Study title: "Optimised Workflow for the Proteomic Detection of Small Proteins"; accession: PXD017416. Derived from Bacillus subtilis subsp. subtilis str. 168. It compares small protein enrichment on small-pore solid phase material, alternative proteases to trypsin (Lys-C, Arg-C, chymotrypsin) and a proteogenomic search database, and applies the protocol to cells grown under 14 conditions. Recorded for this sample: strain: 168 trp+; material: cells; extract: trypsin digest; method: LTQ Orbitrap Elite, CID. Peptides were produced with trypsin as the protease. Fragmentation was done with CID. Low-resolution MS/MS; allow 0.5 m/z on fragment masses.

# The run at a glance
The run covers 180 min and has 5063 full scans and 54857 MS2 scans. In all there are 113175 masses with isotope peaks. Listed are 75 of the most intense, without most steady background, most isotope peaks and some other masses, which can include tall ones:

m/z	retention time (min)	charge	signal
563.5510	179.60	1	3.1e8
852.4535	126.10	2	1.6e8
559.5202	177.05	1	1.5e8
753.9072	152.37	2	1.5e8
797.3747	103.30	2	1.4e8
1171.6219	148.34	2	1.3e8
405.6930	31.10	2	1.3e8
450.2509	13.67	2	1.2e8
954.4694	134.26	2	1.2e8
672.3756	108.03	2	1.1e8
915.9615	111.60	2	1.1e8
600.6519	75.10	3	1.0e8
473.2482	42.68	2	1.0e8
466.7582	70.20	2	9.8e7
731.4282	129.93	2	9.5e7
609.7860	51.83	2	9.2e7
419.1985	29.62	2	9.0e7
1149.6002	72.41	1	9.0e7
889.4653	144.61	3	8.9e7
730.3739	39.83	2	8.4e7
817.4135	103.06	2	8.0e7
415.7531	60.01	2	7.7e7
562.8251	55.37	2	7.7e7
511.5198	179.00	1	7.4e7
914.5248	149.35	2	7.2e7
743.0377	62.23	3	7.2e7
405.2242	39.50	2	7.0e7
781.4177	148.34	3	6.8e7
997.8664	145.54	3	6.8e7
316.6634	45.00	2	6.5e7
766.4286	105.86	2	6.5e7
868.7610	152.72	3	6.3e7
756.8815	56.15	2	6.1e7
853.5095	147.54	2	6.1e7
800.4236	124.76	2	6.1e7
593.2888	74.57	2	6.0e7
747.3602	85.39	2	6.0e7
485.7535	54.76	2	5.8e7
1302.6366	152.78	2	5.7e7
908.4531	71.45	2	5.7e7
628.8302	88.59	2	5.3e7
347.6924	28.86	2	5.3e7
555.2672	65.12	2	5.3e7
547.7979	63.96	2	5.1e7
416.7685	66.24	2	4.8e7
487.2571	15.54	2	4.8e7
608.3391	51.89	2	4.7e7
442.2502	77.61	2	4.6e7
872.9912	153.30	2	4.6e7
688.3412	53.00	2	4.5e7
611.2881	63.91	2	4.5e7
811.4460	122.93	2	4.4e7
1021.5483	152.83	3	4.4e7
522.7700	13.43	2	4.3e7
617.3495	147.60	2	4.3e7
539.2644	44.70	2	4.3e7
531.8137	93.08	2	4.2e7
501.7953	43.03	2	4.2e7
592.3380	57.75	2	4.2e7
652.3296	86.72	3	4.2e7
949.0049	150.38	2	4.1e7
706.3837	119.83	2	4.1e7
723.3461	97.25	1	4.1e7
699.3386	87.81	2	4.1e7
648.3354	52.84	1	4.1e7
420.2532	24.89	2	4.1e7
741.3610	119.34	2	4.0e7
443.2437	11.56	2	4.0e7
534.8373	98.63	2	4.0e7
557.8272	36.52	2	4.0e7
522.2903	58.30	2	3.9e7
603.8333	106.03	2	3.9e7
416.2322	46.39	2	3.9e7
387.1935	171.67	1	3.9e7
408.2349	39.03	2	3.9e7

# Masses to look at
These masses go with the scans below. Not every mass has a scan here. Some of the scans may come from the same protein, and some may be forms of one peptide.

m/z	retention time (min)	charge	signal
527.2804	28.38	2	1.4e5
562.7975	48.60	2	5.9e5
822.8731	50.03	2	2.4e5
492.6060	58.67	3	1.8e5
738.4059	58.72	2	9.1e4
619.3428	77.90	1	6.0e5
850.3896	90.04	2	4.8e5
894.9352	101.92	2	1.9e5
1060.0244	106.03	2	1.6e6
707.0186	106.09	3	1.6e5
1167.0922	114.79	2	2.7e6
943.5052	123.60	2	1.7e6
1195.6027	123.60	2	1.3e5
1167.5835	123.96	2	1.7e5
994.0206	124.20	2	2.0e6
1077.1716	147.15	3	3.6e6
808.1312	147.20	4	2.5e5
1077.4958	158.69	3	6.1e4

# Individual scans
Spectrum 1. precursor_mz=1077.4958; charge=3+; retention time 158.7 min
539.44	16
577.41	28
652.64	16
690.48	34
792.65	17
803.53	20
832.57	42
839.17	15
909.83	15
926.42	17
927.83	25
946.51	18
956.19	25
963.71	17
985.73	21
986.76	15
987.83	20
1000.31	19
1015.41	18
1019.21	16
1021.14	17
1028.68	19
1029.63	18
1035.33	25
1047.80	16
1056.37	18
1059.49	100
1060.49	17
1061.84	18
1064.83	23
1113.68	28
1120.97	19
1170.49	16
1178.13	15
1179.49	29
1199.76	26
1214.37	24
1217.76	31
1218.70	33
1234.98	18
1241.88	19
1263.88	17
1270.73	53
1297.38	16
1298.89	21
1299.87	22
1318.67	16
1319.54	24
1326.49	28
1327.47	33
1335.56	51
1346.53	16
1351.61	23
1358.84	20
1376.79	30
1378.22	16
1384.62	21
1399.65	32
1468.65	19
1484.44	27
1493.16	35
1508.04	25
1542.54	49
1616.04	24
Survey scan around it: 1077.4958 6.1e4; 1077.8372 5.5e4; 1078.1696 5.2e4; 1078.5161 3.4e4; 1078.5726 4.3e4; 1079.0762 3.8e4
Candidate peptides:
1. AFN[+0.9840]EDPDTHAVIMIGEIGGTAEEEAAEWVK (confidence 0.55)
Assigned peaks:
mz,ion
832.57,y7
1028.68,b9
1319.54,y12
1327.47,y25²⁺
1335.56,b26²⁺
1376.79,y13
1484.44,b28-H2O²⁺
1493.16,b28²⁺
1542.54,b29²⁺

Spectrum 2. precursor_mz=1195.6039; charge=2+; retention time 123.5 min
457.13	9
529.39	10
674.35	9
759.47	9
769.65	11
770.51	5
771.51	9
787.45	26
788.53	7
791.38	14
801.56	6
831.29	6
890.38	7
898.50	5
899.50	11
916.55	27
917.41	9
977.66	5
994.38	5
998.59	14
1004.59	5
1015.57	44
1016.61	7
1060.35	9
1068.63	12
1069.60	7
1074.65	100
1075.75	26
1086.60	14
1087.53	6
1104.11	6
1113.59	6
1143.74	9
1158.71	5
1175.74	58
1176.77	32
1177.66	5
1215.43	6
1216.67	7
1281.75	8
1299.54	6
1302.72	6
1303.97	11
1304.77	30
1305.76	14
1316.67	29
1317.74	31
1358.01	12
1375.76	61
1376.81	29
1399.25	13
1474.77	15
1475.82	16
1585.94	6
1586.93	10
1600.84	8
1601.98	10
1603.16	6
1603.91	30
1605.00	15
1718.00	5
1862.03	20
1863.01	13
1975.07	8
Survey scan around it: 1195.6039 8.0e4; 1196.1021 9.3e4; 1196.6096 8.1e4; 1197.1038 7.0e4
Candidate peptides:
1. [+57.0215]-TLNAC[+57.0215]GIEVAETPSVMGETLIK (confidence 0.70)
Assigned peaks:
mz,ion
674.35,b6
759.47,a7
787.45,b7
788.53,b7 13C
791.38,y7
898.50,b8-H2O
899.50,b8-NH3
916.55,b8
917.41,b8 13C
977.66,y9
998.59,b9-NH3
1015.57,b9
1016.61,b9 13C
1060.35,y20²⁺
1068.63,b10-H2O
1074.65,y10
1075.75,y10 13C
1086.60,b10
1087.53,b10 13C
1158.71,y11-NH3
1175.74,y11
1176.77,y11 13C
1299.54,b12-NH3
1304.77,y12
1305.76,y12 13C
1316.67,b12
1375.76,y13
1376.81,y13 13C
1474.77,y14
1475.82,y14 13C
1585.94,y15-H2O
1586.93,y15-NH3
1603.91,y15
1605.00,y15 13C

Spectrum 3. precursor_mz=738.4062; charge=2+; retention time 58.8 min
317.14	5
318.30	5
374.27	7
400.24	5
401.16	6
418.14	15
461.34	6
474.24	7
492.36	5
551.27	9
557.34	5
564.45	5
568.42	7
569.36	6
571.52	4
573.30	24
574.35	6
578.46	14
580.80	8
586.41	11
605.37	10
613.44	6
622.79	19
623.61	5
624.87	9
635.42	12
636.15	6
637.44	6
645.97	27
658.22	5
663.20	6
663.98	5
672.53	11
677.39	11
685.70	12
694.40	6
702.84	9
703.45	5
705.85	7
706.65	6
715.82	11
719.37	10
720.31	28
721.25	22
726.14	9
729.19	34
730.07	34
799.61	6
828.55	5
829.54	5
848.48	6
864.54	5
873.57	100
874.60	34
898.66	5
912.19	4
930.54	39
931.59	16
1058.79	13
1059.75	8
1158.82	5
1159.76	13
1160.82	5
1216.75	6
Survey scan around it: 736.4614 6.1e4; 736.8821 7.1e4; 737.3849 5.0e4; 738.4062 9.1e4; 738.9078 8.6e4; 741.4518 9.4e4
Candidate peptides:
1. ANMTK[+57.0215]PVVGFIGGK (confidence 0.70)
Assigned peaks:
mz,ion
317.14,b3
374.27,y4
400.24,b4-H2O
401.16,b4-NH3
418.14,b4
578.46,y6
586.41,b5-NH3
645.97,y12²⁺
672.53,a6
677.39,y7
702.84,y13²⁺
729.19,precursor-H2O²⁺
799.61,b7
873.57,y9
874.60,y9 13C
898.66,b8
1058.79,y10
1059.75,y10 13C
1159.76,y11
1160.82,y11 13C

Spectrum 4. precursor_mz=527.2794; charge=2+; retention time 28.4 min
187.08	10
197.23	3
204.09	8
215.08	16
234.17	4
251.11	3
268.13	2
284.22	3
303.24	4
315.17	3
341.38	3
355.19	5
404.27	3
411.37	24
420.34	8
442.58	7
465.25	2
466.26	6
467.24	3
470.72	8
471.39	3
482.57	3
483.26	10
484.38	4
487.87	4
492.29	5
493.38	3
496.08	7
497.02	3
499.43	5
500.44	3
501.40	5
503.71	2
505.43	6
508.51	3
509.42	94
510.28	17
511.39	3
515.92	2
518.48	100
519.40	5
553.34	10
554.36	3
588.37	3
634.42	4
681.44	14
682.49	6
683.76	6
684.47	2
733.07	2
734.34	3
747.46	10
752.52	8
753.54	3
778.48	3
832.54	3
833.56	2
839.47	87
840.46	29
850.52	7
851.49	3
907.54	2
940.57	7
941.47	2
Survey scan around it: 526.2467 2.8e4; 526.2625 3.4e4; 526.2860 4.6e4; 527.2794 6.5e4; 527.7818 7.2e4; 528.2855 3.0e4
Candidate peptides:
1. LTSAQSYVGK (confidence 0.90)
Assigned peaks:
mz,ion
187.08,a2 or y2-NH3
197.23,b2-H2O
204.09,y2
215.08,b2
284.22,b3-H2O
303.24,y3
355.19,b4-H2O
411.37,y8-H2O²⁺
466.26,y4
483.26,b5-H2O
501.40,b5
518.48,precursor-H2O²⁺
553.34,y5
554.36,y5 13C
588.37,b6
681.44,y6
682.49,y6 13C
752.52,y7
753.54,y7 13C
832.54,b8-H2O
839.47,y8
840.46,y8 13C
850.52,b8
851.49,b8 13C
907.54,b9
940.57,y9
941.47,y9 13C

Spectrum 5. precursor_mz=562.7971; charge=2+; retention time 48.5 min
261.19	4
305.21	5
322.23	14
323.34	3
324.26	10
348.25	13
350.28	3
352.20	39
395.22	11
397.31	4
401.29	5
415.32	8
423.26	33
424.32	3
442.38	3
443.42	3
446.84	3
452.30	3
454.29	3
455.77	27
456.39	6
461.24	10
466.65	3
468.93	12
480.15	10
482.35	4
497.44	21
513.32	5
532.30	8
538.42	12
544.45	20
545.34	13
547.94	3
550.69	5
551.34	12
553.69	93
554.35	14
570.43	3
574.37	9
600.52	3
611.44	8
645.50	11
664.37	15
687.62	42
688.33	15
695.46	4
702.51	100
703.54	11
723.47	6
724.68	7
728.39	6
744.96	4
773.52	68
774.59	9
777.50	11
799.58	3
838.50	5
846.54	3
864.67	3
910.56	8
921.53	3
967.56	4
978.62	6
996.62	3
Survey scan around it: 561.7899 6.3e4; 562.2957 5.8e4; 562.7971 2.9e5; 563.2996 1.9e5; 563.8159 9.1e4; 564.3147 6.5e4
Candidate peptides:
1. [+26.0157]-MGHAGAIISGGK (confidence 0.85)
Assigned peaks:
mz,ion
261.19,y3
324.26,a3
348.25,y4
352.20,b3
395.22,a4
423.26,b4
424.32,b4 13C
443.42,y5-H2O
452.30,a5
455.77,y10²⁺
461.24,y5
480.15,b5
551.34,b6
553.69,precursor-H2O²⁺
574.37,y6
645.50,y7
664.37,b7
702.51,y8
703.54,y8 13C
773.52,y9
774.59,y9 13C
777.50,b8
846.54,b9-H2O
910.56,y10
921.53,b10
967.56,y11
978.62,b11

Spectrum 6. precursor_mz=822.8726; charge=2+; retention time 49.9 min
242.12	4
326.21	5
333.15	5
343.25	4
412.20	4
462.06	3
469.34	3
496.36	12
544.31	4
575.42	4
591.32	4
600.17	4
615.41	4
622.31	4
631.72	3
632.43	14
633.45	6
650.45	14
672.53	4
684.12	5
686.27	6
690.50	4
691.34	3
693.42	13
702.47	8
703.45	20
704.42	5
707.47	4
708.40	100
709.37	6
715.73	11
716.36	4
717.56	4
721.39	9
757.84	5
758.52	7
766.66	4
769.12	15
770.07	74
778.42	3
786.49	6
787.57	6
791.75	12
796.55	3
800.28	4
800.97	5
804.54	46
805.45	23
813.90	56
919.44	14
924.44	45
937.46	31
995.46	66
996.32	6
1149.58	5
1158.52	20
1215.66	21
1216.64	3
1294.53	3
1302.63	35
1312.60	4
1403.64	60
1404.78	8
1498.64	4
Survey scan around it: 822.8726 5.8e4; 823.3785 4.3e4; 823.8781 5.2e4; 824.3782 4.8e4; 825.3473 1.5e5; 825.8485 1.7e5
Candidate peptides:
1. LQTSGYATDPDYADK (confidence 0.99)
Assigned peaks:
mz,ion
242.12,b2
326.21,b3-NH3
333.15,y3
343.25,b3
469.34,b5-H2O
496.36,y4
622.31,a6
632.43,b6-H2O
650.45,b6
693.42,a7 or y13-H2O²⁺
702.47,y13²⁺
703.45,b7-H2O
708.40,y6
709.37,y6 13C
721.39,b7
813.90,precursor-H2O²⁺
919.44,b9-H2O
924.44,y8
937.46,b9
995.46,y9
996.32,y9 13C
1149.58,b11
1158.52,y10
1215.66,y11
1216.64,y11 13C
1294.53,b12-H2O
1302.63,y12
1312.60,b12
1403.64,y13
1404.78,y13 13C
1498.64,b14

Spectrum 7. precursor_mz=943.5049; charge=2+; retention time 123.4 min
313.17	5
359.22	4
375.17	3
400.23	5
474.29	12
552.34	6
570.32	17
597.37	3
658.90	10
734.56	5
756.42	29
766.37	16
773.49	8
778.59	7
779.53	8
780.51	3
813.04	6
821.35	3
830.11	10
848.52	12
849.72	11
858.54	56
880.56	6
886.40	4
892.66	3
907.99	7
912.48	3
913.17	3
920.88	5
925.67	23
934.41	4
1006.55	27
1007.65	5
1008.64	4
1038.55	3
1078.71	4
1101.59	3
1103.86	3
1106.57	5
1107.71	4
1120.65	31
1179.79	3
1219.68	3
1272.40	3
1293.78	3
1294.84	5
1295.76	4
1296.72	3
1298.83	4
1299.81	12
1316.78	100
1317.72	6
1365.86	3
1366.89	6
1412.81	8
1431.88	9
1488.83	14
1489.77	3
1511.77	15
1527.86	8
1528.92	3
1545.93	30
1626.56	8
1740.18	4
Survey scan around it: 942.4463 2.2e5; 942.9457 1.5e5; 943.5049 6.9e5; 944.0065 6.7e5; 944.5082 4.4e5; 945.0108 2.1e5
Candidate peptides:
1. AVGIGGDPVNGTNFIDVLK (confidence 0.99)
Assigned peaks:
mz,ion
313.17,a4
359.22,y3
474.29,y4
552.34,b7-H2O
570.32,b7
658.90,y12²⁺
734.56,y6
766.37,b9
773.49,y15²⁺
830.11,y16²⁺
848.52,y7
858.54,y17²⁺
880.56,b10
907.99,y18²⁺
1006.55,y9
1007.65,y9 13C
1038.55,b12
1120.65,y10
1219.68,y11
1298.83,y12-H2O
1299.81,b14 or y12-NH3
1316.78,y12
1317.72,y12 13C
1412.81,b15
1431.88,y13
1488.83,y14
1489.77,y14 13C
1527.86,b16
1545.93,y15

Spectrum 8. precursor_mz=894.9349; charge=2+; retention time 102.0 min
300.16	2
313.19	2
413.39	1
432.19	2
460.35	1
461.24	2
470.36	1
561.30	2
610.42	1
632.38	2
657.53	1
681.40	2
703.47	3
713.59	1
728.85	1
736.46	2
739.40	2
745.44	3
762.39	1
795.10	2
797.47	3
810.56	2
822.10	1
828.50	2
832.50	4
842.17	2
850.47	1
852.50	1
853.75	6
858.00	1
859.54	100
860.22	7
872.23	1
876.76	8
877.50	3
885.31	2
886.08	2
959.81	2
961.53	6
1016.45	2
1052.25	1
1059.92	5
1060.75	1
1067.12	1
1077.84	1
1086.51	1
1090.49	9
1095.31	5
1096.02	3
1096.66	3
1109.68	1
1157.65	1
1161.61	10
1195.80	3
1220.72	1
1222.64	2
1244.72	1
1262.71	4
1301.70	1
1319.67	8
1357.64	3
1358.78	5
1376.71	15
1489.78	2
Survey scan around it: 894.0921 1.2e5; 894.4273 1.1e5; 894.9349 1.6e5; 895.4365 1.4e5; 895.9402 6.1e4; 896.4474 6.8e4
Candidate peptides:
1. IGEIGGTAEEEAAEWVK (confidence 0.99)
Assigned peaks:
mz,ion
300.16,b3
561.30,y4
632.38,y5
703.47,y6
736.46,y14-H2O²⁺
745.44,y14²⁺
828.50,b9
832.50,y7
886.08,precursor-H2O²⁺
961.53,y8
1086.51,b11
1090.49,y9
1161.61,y10
1262.71,y11
1319.67,y12
1357.64,b14
1358.78,y13-H2O
1376.71,y13

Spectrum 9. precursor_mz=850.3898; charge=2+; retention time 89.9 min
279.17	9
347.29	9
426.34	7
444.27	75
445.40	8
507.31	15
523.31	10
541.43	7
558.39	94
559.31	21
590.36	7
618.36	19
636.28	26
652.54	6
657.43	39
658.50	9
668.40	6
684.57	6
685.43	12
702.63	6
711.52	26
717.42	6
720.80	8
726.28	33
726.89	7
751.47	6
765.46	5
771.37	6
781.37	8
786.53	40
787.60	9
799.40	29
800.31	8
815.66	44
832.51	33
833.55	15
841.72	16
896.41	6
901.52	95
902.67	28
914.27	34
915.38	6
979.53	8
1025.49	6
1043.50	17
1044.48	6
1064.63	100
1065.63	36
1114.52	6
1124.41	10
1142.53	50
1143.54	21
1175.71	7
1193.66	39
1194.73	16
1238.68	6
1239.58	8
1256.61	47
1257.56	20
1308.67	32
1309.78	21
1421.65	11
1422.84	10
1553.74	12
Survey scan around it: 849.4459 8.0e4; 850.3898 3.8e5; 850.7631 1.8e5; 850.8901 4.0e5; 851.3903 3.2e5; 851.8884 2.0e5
Candidate peptides:
1. YDLDEYDEVNPSLK (confidence 0.99)
Assigned peaks:
mz,ion
279.17,b2
347.29,y3
426.34,y4-H2O
444.27,y4
445.40,y4 13C
507.31,b4
541.43,y5-NH3
558.39,y5
559.31,y5 13C
618.36,b5-H2O
636.28,b5
657.43,y6
658.50,y6 13C
702.63,y12-H2O²⁺
711.52,y12²⁺
771.37,a6
781.37,b6-H2O
786.53,y7
787.60,y7 13C
799.40,b6
800.31,b6 13C
841.72,precursor-H2O²⁺
896.41,b7-H2O
901.52,y8
902.67,y8 13C
914.27,b7
915.38,b7 13C
1025.49,b8-H2O
1043.50,b8
1044.48,b8 13C
1064.63,y9
1065.63,y9 13C
1114.52,a9
1142.53,b9
1143.54,b9 13C
1175.71,y10-H2O
1193.66,y10
1194.73,y10 13C
1238.68,b10-H2O
1239.58,b10-NH3
1256.61,b10
1257.56,b10 13C
1308.67,y11
1309.78,y11 13C
1421.65,y12
1422.84,y12 13C
1553.74,b13

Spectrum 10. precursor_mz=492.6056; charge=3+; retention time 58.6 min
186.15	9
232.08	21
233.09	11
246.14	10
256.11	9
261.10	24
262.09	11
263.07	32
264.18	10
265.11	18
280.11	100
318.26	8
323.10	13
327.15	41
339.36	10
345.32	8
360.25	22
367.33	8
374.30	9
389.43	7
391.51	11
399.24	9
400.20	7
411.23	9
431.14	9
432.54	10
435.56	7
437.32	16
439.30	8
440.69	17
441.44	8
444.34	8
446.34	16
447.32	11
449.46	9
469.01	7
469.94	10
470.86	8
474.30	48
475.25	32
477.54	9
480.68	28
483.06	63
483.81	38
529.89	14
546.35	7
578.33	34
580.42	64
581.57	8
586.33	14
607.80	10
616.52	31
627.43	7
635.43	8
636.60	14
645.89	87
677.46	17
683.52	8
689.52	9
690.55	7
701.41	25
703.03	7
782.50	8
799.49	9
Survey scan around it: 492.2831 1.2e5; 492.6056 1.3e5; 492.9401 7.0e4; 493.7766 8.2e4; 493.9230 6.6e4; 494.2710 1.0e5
Candidate peptides:
1. ANMTK[+57.0215]PVVGFIGGK (confidence 0.60)
2. ANM[+57.0215]TKPVVGFIGGK (confidence 0.05)
Assigned peaks for the first candidate:
mz,ion
186.15,b2 or y2-H2O
261.10,y3
339.36,y7²⁺
374.30,y4
437.32,y9²⁺
529.89,y10²⁺
578.33,y6
580.42,y11²⁺
645.89,y12²⁺
677.46,y7
703.03,y13²⁺
799.49,b7

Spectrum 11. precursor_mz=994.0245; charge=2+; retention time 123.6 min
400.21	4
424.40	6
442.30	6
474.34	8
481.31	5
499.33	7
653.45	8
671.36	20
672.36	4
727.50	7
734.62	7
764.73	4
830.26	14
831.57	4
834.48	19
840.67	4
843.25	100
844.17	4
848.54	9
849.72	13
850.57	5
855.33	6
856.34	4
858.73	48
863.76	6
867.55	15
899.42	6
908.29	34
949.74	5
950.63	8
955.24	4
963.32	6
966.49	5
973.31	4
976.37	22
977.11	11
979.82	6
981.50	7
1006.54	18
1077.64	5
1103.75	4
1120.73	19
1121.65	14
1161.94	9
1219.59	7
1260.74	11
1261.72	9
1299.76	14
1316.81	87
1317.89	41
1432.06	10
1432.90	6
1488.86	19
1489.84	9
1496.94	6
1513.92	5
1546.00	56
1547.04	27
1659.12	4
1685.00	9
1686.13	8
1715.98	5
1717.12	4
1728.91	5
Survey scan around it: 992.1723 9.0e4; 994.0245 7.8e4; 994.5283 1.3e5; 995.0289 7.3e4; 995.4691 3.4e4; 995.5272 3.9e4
Relative to scan 7, this peptide measures about 101.04 Da heavier. Shared peaks include scan 7's y11, y12, y13, y14, y15, y16²⁺, y17²⁺ and y18²⁺. Shifted by that mass: scan 7's b7 to 671.36 (b8 here), b9 to 867.55 (b10 here), b10 to 981.50 (b11 here), b15 to 1513.92 (b16 here).
Candidate peptides:
1. TAVGIGGDPVNGTNFIDVLK (confidence 0.99)
Assigned peaks:
mz,ion
424.40,b5-H2O
442.30,b5
474.34,y4
481.31,b6-H2O
499.33,b6
653.45,b8-H2O
671.36,b8
672.36,b8 13C
734.62,y6
830.26,y16²⁺
831.57,y7-NH3
848.54,y7
849.72,y17-H2O²⁺ or b10-H2O
858.73,y17²⁺
867.55,b10
908.29,y18²⁺
949.74,y8
981.50,b11
1006.54,y9
1103.75,y10-NH3
1120.73,y10
1219.59,y11
1299.76,y12-NH3
1316.81,y12
1317.89,y12 13C
1432.06,y13
1432.90,y13 13C
1488.86,y14
1489.84,y14 13C
1496.94,b16-NH3
1513.92,b16
1546.00,y15
1547.04,y15 13C
1659.12,y16
1715.98,y17
1717.12,y17 13C

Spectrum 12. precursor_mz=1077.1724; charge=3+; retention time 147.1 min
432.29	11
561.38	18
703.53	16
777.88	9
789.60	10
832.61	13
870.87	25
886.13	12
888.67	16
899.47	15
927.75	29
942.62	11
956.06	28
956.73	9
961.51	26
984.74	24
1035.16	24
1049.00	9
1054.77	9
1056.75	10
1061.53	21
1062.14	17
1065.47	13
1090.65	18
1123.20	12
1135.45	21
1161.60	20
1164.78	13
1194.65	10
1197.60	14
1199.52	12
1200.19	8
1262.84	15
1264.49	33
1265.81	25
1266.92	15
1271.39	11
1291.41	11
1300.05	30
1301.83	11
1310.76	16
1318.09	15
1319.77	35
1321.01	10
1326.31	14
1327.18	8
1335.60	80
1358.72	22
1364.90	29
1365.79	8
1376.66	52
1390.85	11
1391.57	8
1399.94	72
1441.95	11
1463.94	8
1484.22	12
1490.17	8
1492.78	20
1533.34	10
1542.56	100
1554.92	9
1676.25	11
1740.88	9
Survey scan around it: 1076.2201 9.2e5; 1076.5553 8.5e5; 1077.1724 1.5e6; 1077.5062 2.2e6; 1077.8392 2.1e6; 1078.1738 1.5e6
Compared with scan 8, this peptide measures about 1440.64 Da heavier. The peaks in common include that scan's y4, y6, y7, y8, y9, y10, y12 and y13. Moved by the same mass: that scan's b3 to 1740.88 (b16 here).
Candidate peptides:
1. AFNEDPDTHAVIMIGEIGGTAEEEAAEWVK (confidence 0.99)
Assigned peaks:
mz,ion
432.29,y3
561.38,y4
703.53,y6
777.88,b14²⁺
832.61,y7
870.87,b16²⁺
886.13,y17-H2O²⁺
927.75,b17²⁺
956.06,b18²⁺
961.51,y8
984.74,b19²⁺
1035.16,b20²⁺
1061.53,b21-H2O²⁺
1090.65,y9
1161.60,y10
1197.60,b11
1199.52,b23²⁺
1264.49,b24²⁺
1310.76,b12
1319.77,y12
1326.31,b26-H2O²⁺
1335.60,b26²⁺
1358.72,y13-H2O
1376.66,y13
1390.85,b27-H2O²⁺
1399.94,b27²⁺
1492.78,b28²⁺
1533.34,b29-H2O²⁺
1542.56,b29²⁺
1554.92,b14
1740.88,b16

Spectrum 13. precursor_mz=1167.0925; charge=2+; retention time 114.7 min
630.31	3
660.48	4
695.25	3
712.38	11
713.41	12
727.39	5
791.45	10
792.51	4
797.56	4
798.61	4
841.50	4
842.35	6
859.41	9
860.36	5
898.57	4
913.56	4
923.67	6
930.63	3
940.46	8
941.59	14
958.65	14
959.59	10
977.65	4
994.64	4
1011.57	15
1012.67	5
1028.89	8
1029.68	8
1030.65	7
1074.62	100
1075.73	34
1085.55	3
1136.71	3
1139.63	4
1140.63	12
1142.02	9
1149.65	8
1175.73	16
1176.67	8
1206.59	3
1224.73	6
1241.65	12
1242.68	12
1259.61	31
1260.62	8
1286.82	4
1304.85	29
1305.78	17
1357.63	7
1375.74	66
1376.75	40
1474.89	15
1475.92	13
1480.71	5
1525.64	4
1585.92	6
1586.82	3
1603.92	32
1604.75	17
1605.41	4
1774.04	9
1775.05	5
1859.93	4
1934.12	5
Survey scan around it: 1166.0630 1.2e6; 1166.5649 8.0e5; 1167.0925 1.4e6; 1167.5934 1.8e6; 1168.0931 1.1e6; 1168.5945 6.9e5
Candidate peptides:
1. TLNAC[+57.0215]GIEVAETPSVMGETLIK (confidence 0.99)
Assigned peaks:
mz,ion
660.48,y6
712.38,b7-H2O
713.41,b7-NH3
791.45,y7
792.51,y7 13C
841.50,b8-H2O
842.35,b8-NH3
859.41,b8
860.36,b8 13C
930.63,a9
940.46,b9-H2O
941.59,b9-NH3
958.65,b9
959.59,b9 13C
977.65,y9
1011.57,b10-H2O
1029.68,b10
1074.62,y10
1075.73,y10 13C
1140.63,b11-H2O
1175.73,y11
1176.67,y11 13C
1241.65,b12-H2O
1259.61,b12
1260.62,b12 13C
1286.82,y12-H2O
1304.85,y12
1305.78,y12 13C
1375.74,y13
1376.75,y13 13C
1474.89,y14
1475.92,y14 13C
1585.92,y15-H2O
1603.92,y15
1604.75,y15 13C
1774.04,y17
1775.05,y17 13C
1859.93,b18
1934.12,y18

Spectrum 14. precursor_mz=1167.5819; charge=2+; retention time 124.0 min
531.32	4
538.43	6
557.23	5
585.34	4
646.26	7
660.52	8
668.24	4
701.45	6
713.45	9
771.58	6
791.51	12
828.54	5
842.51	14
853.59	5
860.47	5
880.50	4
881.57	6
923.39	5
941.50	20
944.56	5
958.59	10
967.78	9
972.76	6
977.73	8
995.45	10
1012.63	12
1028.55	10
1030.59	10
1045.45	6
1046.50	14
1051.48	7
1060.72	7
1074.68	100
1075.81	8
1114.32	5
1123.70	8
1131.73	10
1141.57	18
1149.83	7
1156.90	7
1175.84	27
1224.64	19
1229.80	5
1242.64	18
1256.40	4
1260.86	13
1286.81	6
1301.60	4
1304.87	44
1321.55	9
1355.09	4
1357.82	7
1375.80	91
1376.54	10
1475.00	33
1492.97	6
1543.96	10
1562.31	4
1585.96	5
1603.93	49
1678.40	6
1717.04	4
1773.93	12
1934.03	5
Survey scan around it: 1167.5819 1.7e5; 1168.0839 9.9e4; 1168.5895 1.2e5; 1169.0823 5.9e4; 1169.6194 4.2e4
Relative to scan 13, the neutral mass is about 0.98 Da heavier. The peaks in common include scan 13's y9, y10, y11, y12, y13, y14, y15 and y17.
Candidate peptides:
1. TLN[+0.9840]AC[+57.0215]GIEVAETPSVMGETLIK (confidence 0.95)
Assigned peaks:
mz,ion
585.34,y5-H2O
660.52,y6
713.45,b7-H2O
791.51,y7
842.51,b8-H2O
860.47,b8
941.50,b9-H2O
958.59,y18-H2O²⁺
967.78,y18²⁺
977.73,y9
1012.63,b10-H2O
1030.59,b10
1060.72,y20²⁺
1074.68,y10
1075.81,y10 13C
1141.57,b11-H2O
1175.84,y11
1242.64,b12-H2O
1260.86,b12
1286.81,y12-H2O
1304.87,y12
1375.80,y13
1475.00,y14
1543.96,b15
1585.96,y15-H2O
1603.93,y15
1717.04,y16
1773.93,y17

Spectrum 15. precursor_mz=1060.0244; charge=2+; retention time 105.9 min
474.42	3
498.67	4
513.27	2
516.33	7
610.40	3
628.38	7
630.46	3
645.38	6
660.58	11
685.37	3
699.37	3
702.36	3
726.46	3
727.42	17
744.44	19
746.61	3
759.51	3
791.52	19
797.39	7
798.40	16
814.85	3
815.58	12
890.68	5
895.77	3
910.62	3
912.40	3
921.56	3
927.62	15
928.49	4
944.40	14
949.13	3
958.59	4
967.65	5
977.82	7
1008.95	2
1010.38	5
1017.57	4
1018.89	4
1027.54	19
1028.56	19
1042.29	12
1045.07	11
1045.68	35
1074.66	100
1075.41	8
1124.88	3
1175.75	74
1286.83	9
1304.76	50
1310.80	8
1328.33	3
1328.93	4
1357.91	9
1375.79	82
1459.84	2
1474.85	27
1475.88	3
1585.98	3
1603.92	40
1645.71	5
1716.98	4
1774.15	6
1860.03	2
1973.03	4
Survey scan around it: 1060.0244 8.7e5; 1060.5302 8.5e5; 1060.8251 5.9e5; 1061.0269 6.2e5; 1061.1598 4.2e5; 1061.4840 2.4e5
Compared with scan 13, the neutral mass is about 214.14 Da lighter. Recurring here: scan 13's y9, y10, y11, y12, y13, y14, y15 and y17. Moved by the same mass: that scan's b8 to 645.38 (b6 here), b9 to 744.44 (b7 here), b10 to 815.58 (b8 here), b12 to 1045.68 (b10 here), b18 to 1645.71 (b16 here).
Candidate peptides:
1. NAC[+57.0215]GIEVAETPSVMGETLIK (confidence 0.99)
Assigned peaks:
mz,ion
474.42,y4
516.33,b5
628.38,b6-NH3
645.38,b6
660.58,y6
726.46,b7-H2O
727.42,b7-NH3
744.44,b7
791.52,y7
797.39,b8-H2O
798.40,b8-NH3
815.58,b8
890.68,y8
927.62,b9-NH3
928.49,b9-NH3 13C
944.40,b9
958.59,y18-H2O²⁺
967.65,y18²⁺
977.82,y9
1017.57,a10
1027.54,b10-H2O
1028.56,b10-NH3
1045.68,b10
1074.66,y10
1175.75,y11
1286.83,y12-H2O
1304.76,y12
1310.80,b13-H2O
1357.91,y13-H2O
1375.79,y13
1459.84,b14
1474.85,y14
1475.88,y14 13C
1585.98,y15-H2O
1603.92,y15
1645.71,b16
1716.98,y16
1774.15,y17
1860.03,b18
1973.03,b19

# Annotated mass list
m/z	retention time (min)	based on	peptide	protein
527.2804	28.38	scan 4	LTSAQSYVGK	lytG
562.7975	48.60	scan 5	[+26.0157]-MGHAGAIISGGK	sucD
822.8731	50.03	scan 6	LQTSGYATDPDYADK	lytG
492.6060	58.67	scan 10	ANMTK[+57.0215]PVVGFIGGK (uncertain)	sucD, if the peptide is right
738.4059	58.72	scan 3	ANMTK[+57.0215]PVVGFIGGK (uncertain)	sucD, if the peptide is right
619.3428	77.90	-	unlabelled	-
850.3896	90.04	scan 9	YDLDEYDEVNPSLK	lytG
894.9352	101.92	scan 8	IGEIGGTAEEEAAEWVK	sucD
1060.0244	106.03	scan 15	NAC[+57.0215]GIEVAETPSVMGETLIK	sucD
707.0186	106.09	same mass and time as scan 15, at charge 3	NAC[+57.0215]GIEVAETPSVMGETLIK	sucD
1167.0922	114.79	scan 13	TLNAC[+57.0215]GIEVAETPSVMGETLIK	sucD
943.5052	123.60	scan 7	AVGIGGDPVNGTNFIDVLK	sucD
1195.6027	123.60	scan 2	[+57.0215]-TLNAC[+57.0215]GIEVAETPSVMGETLIK (uncertain)	sucD, if the peptide is right
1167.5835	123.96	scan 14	TLN[+0.9840]AC[+57.0215]GIEVAETPSVMGETLIK	sucD
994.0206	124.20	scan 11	TAVGIGGDPVNGTNFIDVLK	sucD
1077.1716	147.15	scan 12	AFNEDPDTHAVIMIGEIGGTAEEEAAEWVK	sucD
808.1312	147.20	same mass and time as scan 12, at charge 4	AFNEDPDTHAVIMIGEIGGTAEEEAAEWVK	sucD
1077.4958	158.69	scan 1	AFN[+0.9840]EDPDTHAVIMIGEIGGTAEEEAAEWVK (uncertain)	sucD, if the peptide is right

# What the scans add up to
- Scans 4, 6 and 9: 3 peptides of Exo-glucosaminidase LytG (lytG, O32083). These scans cover residues 170-184, 192-205 and 234-243 of its 282 residues.
- Scans 5, 7, 8, 11, 12, 13, 14 and 15: 7 peptides of Succinate--CoA ligase [ADP-forming] subunit alpha (sucD, P80865). These scans cover residues 174-223, 245-256 and 265-286 of its 300 residues. Scans 1, 2, 3 and 10 may belong here too.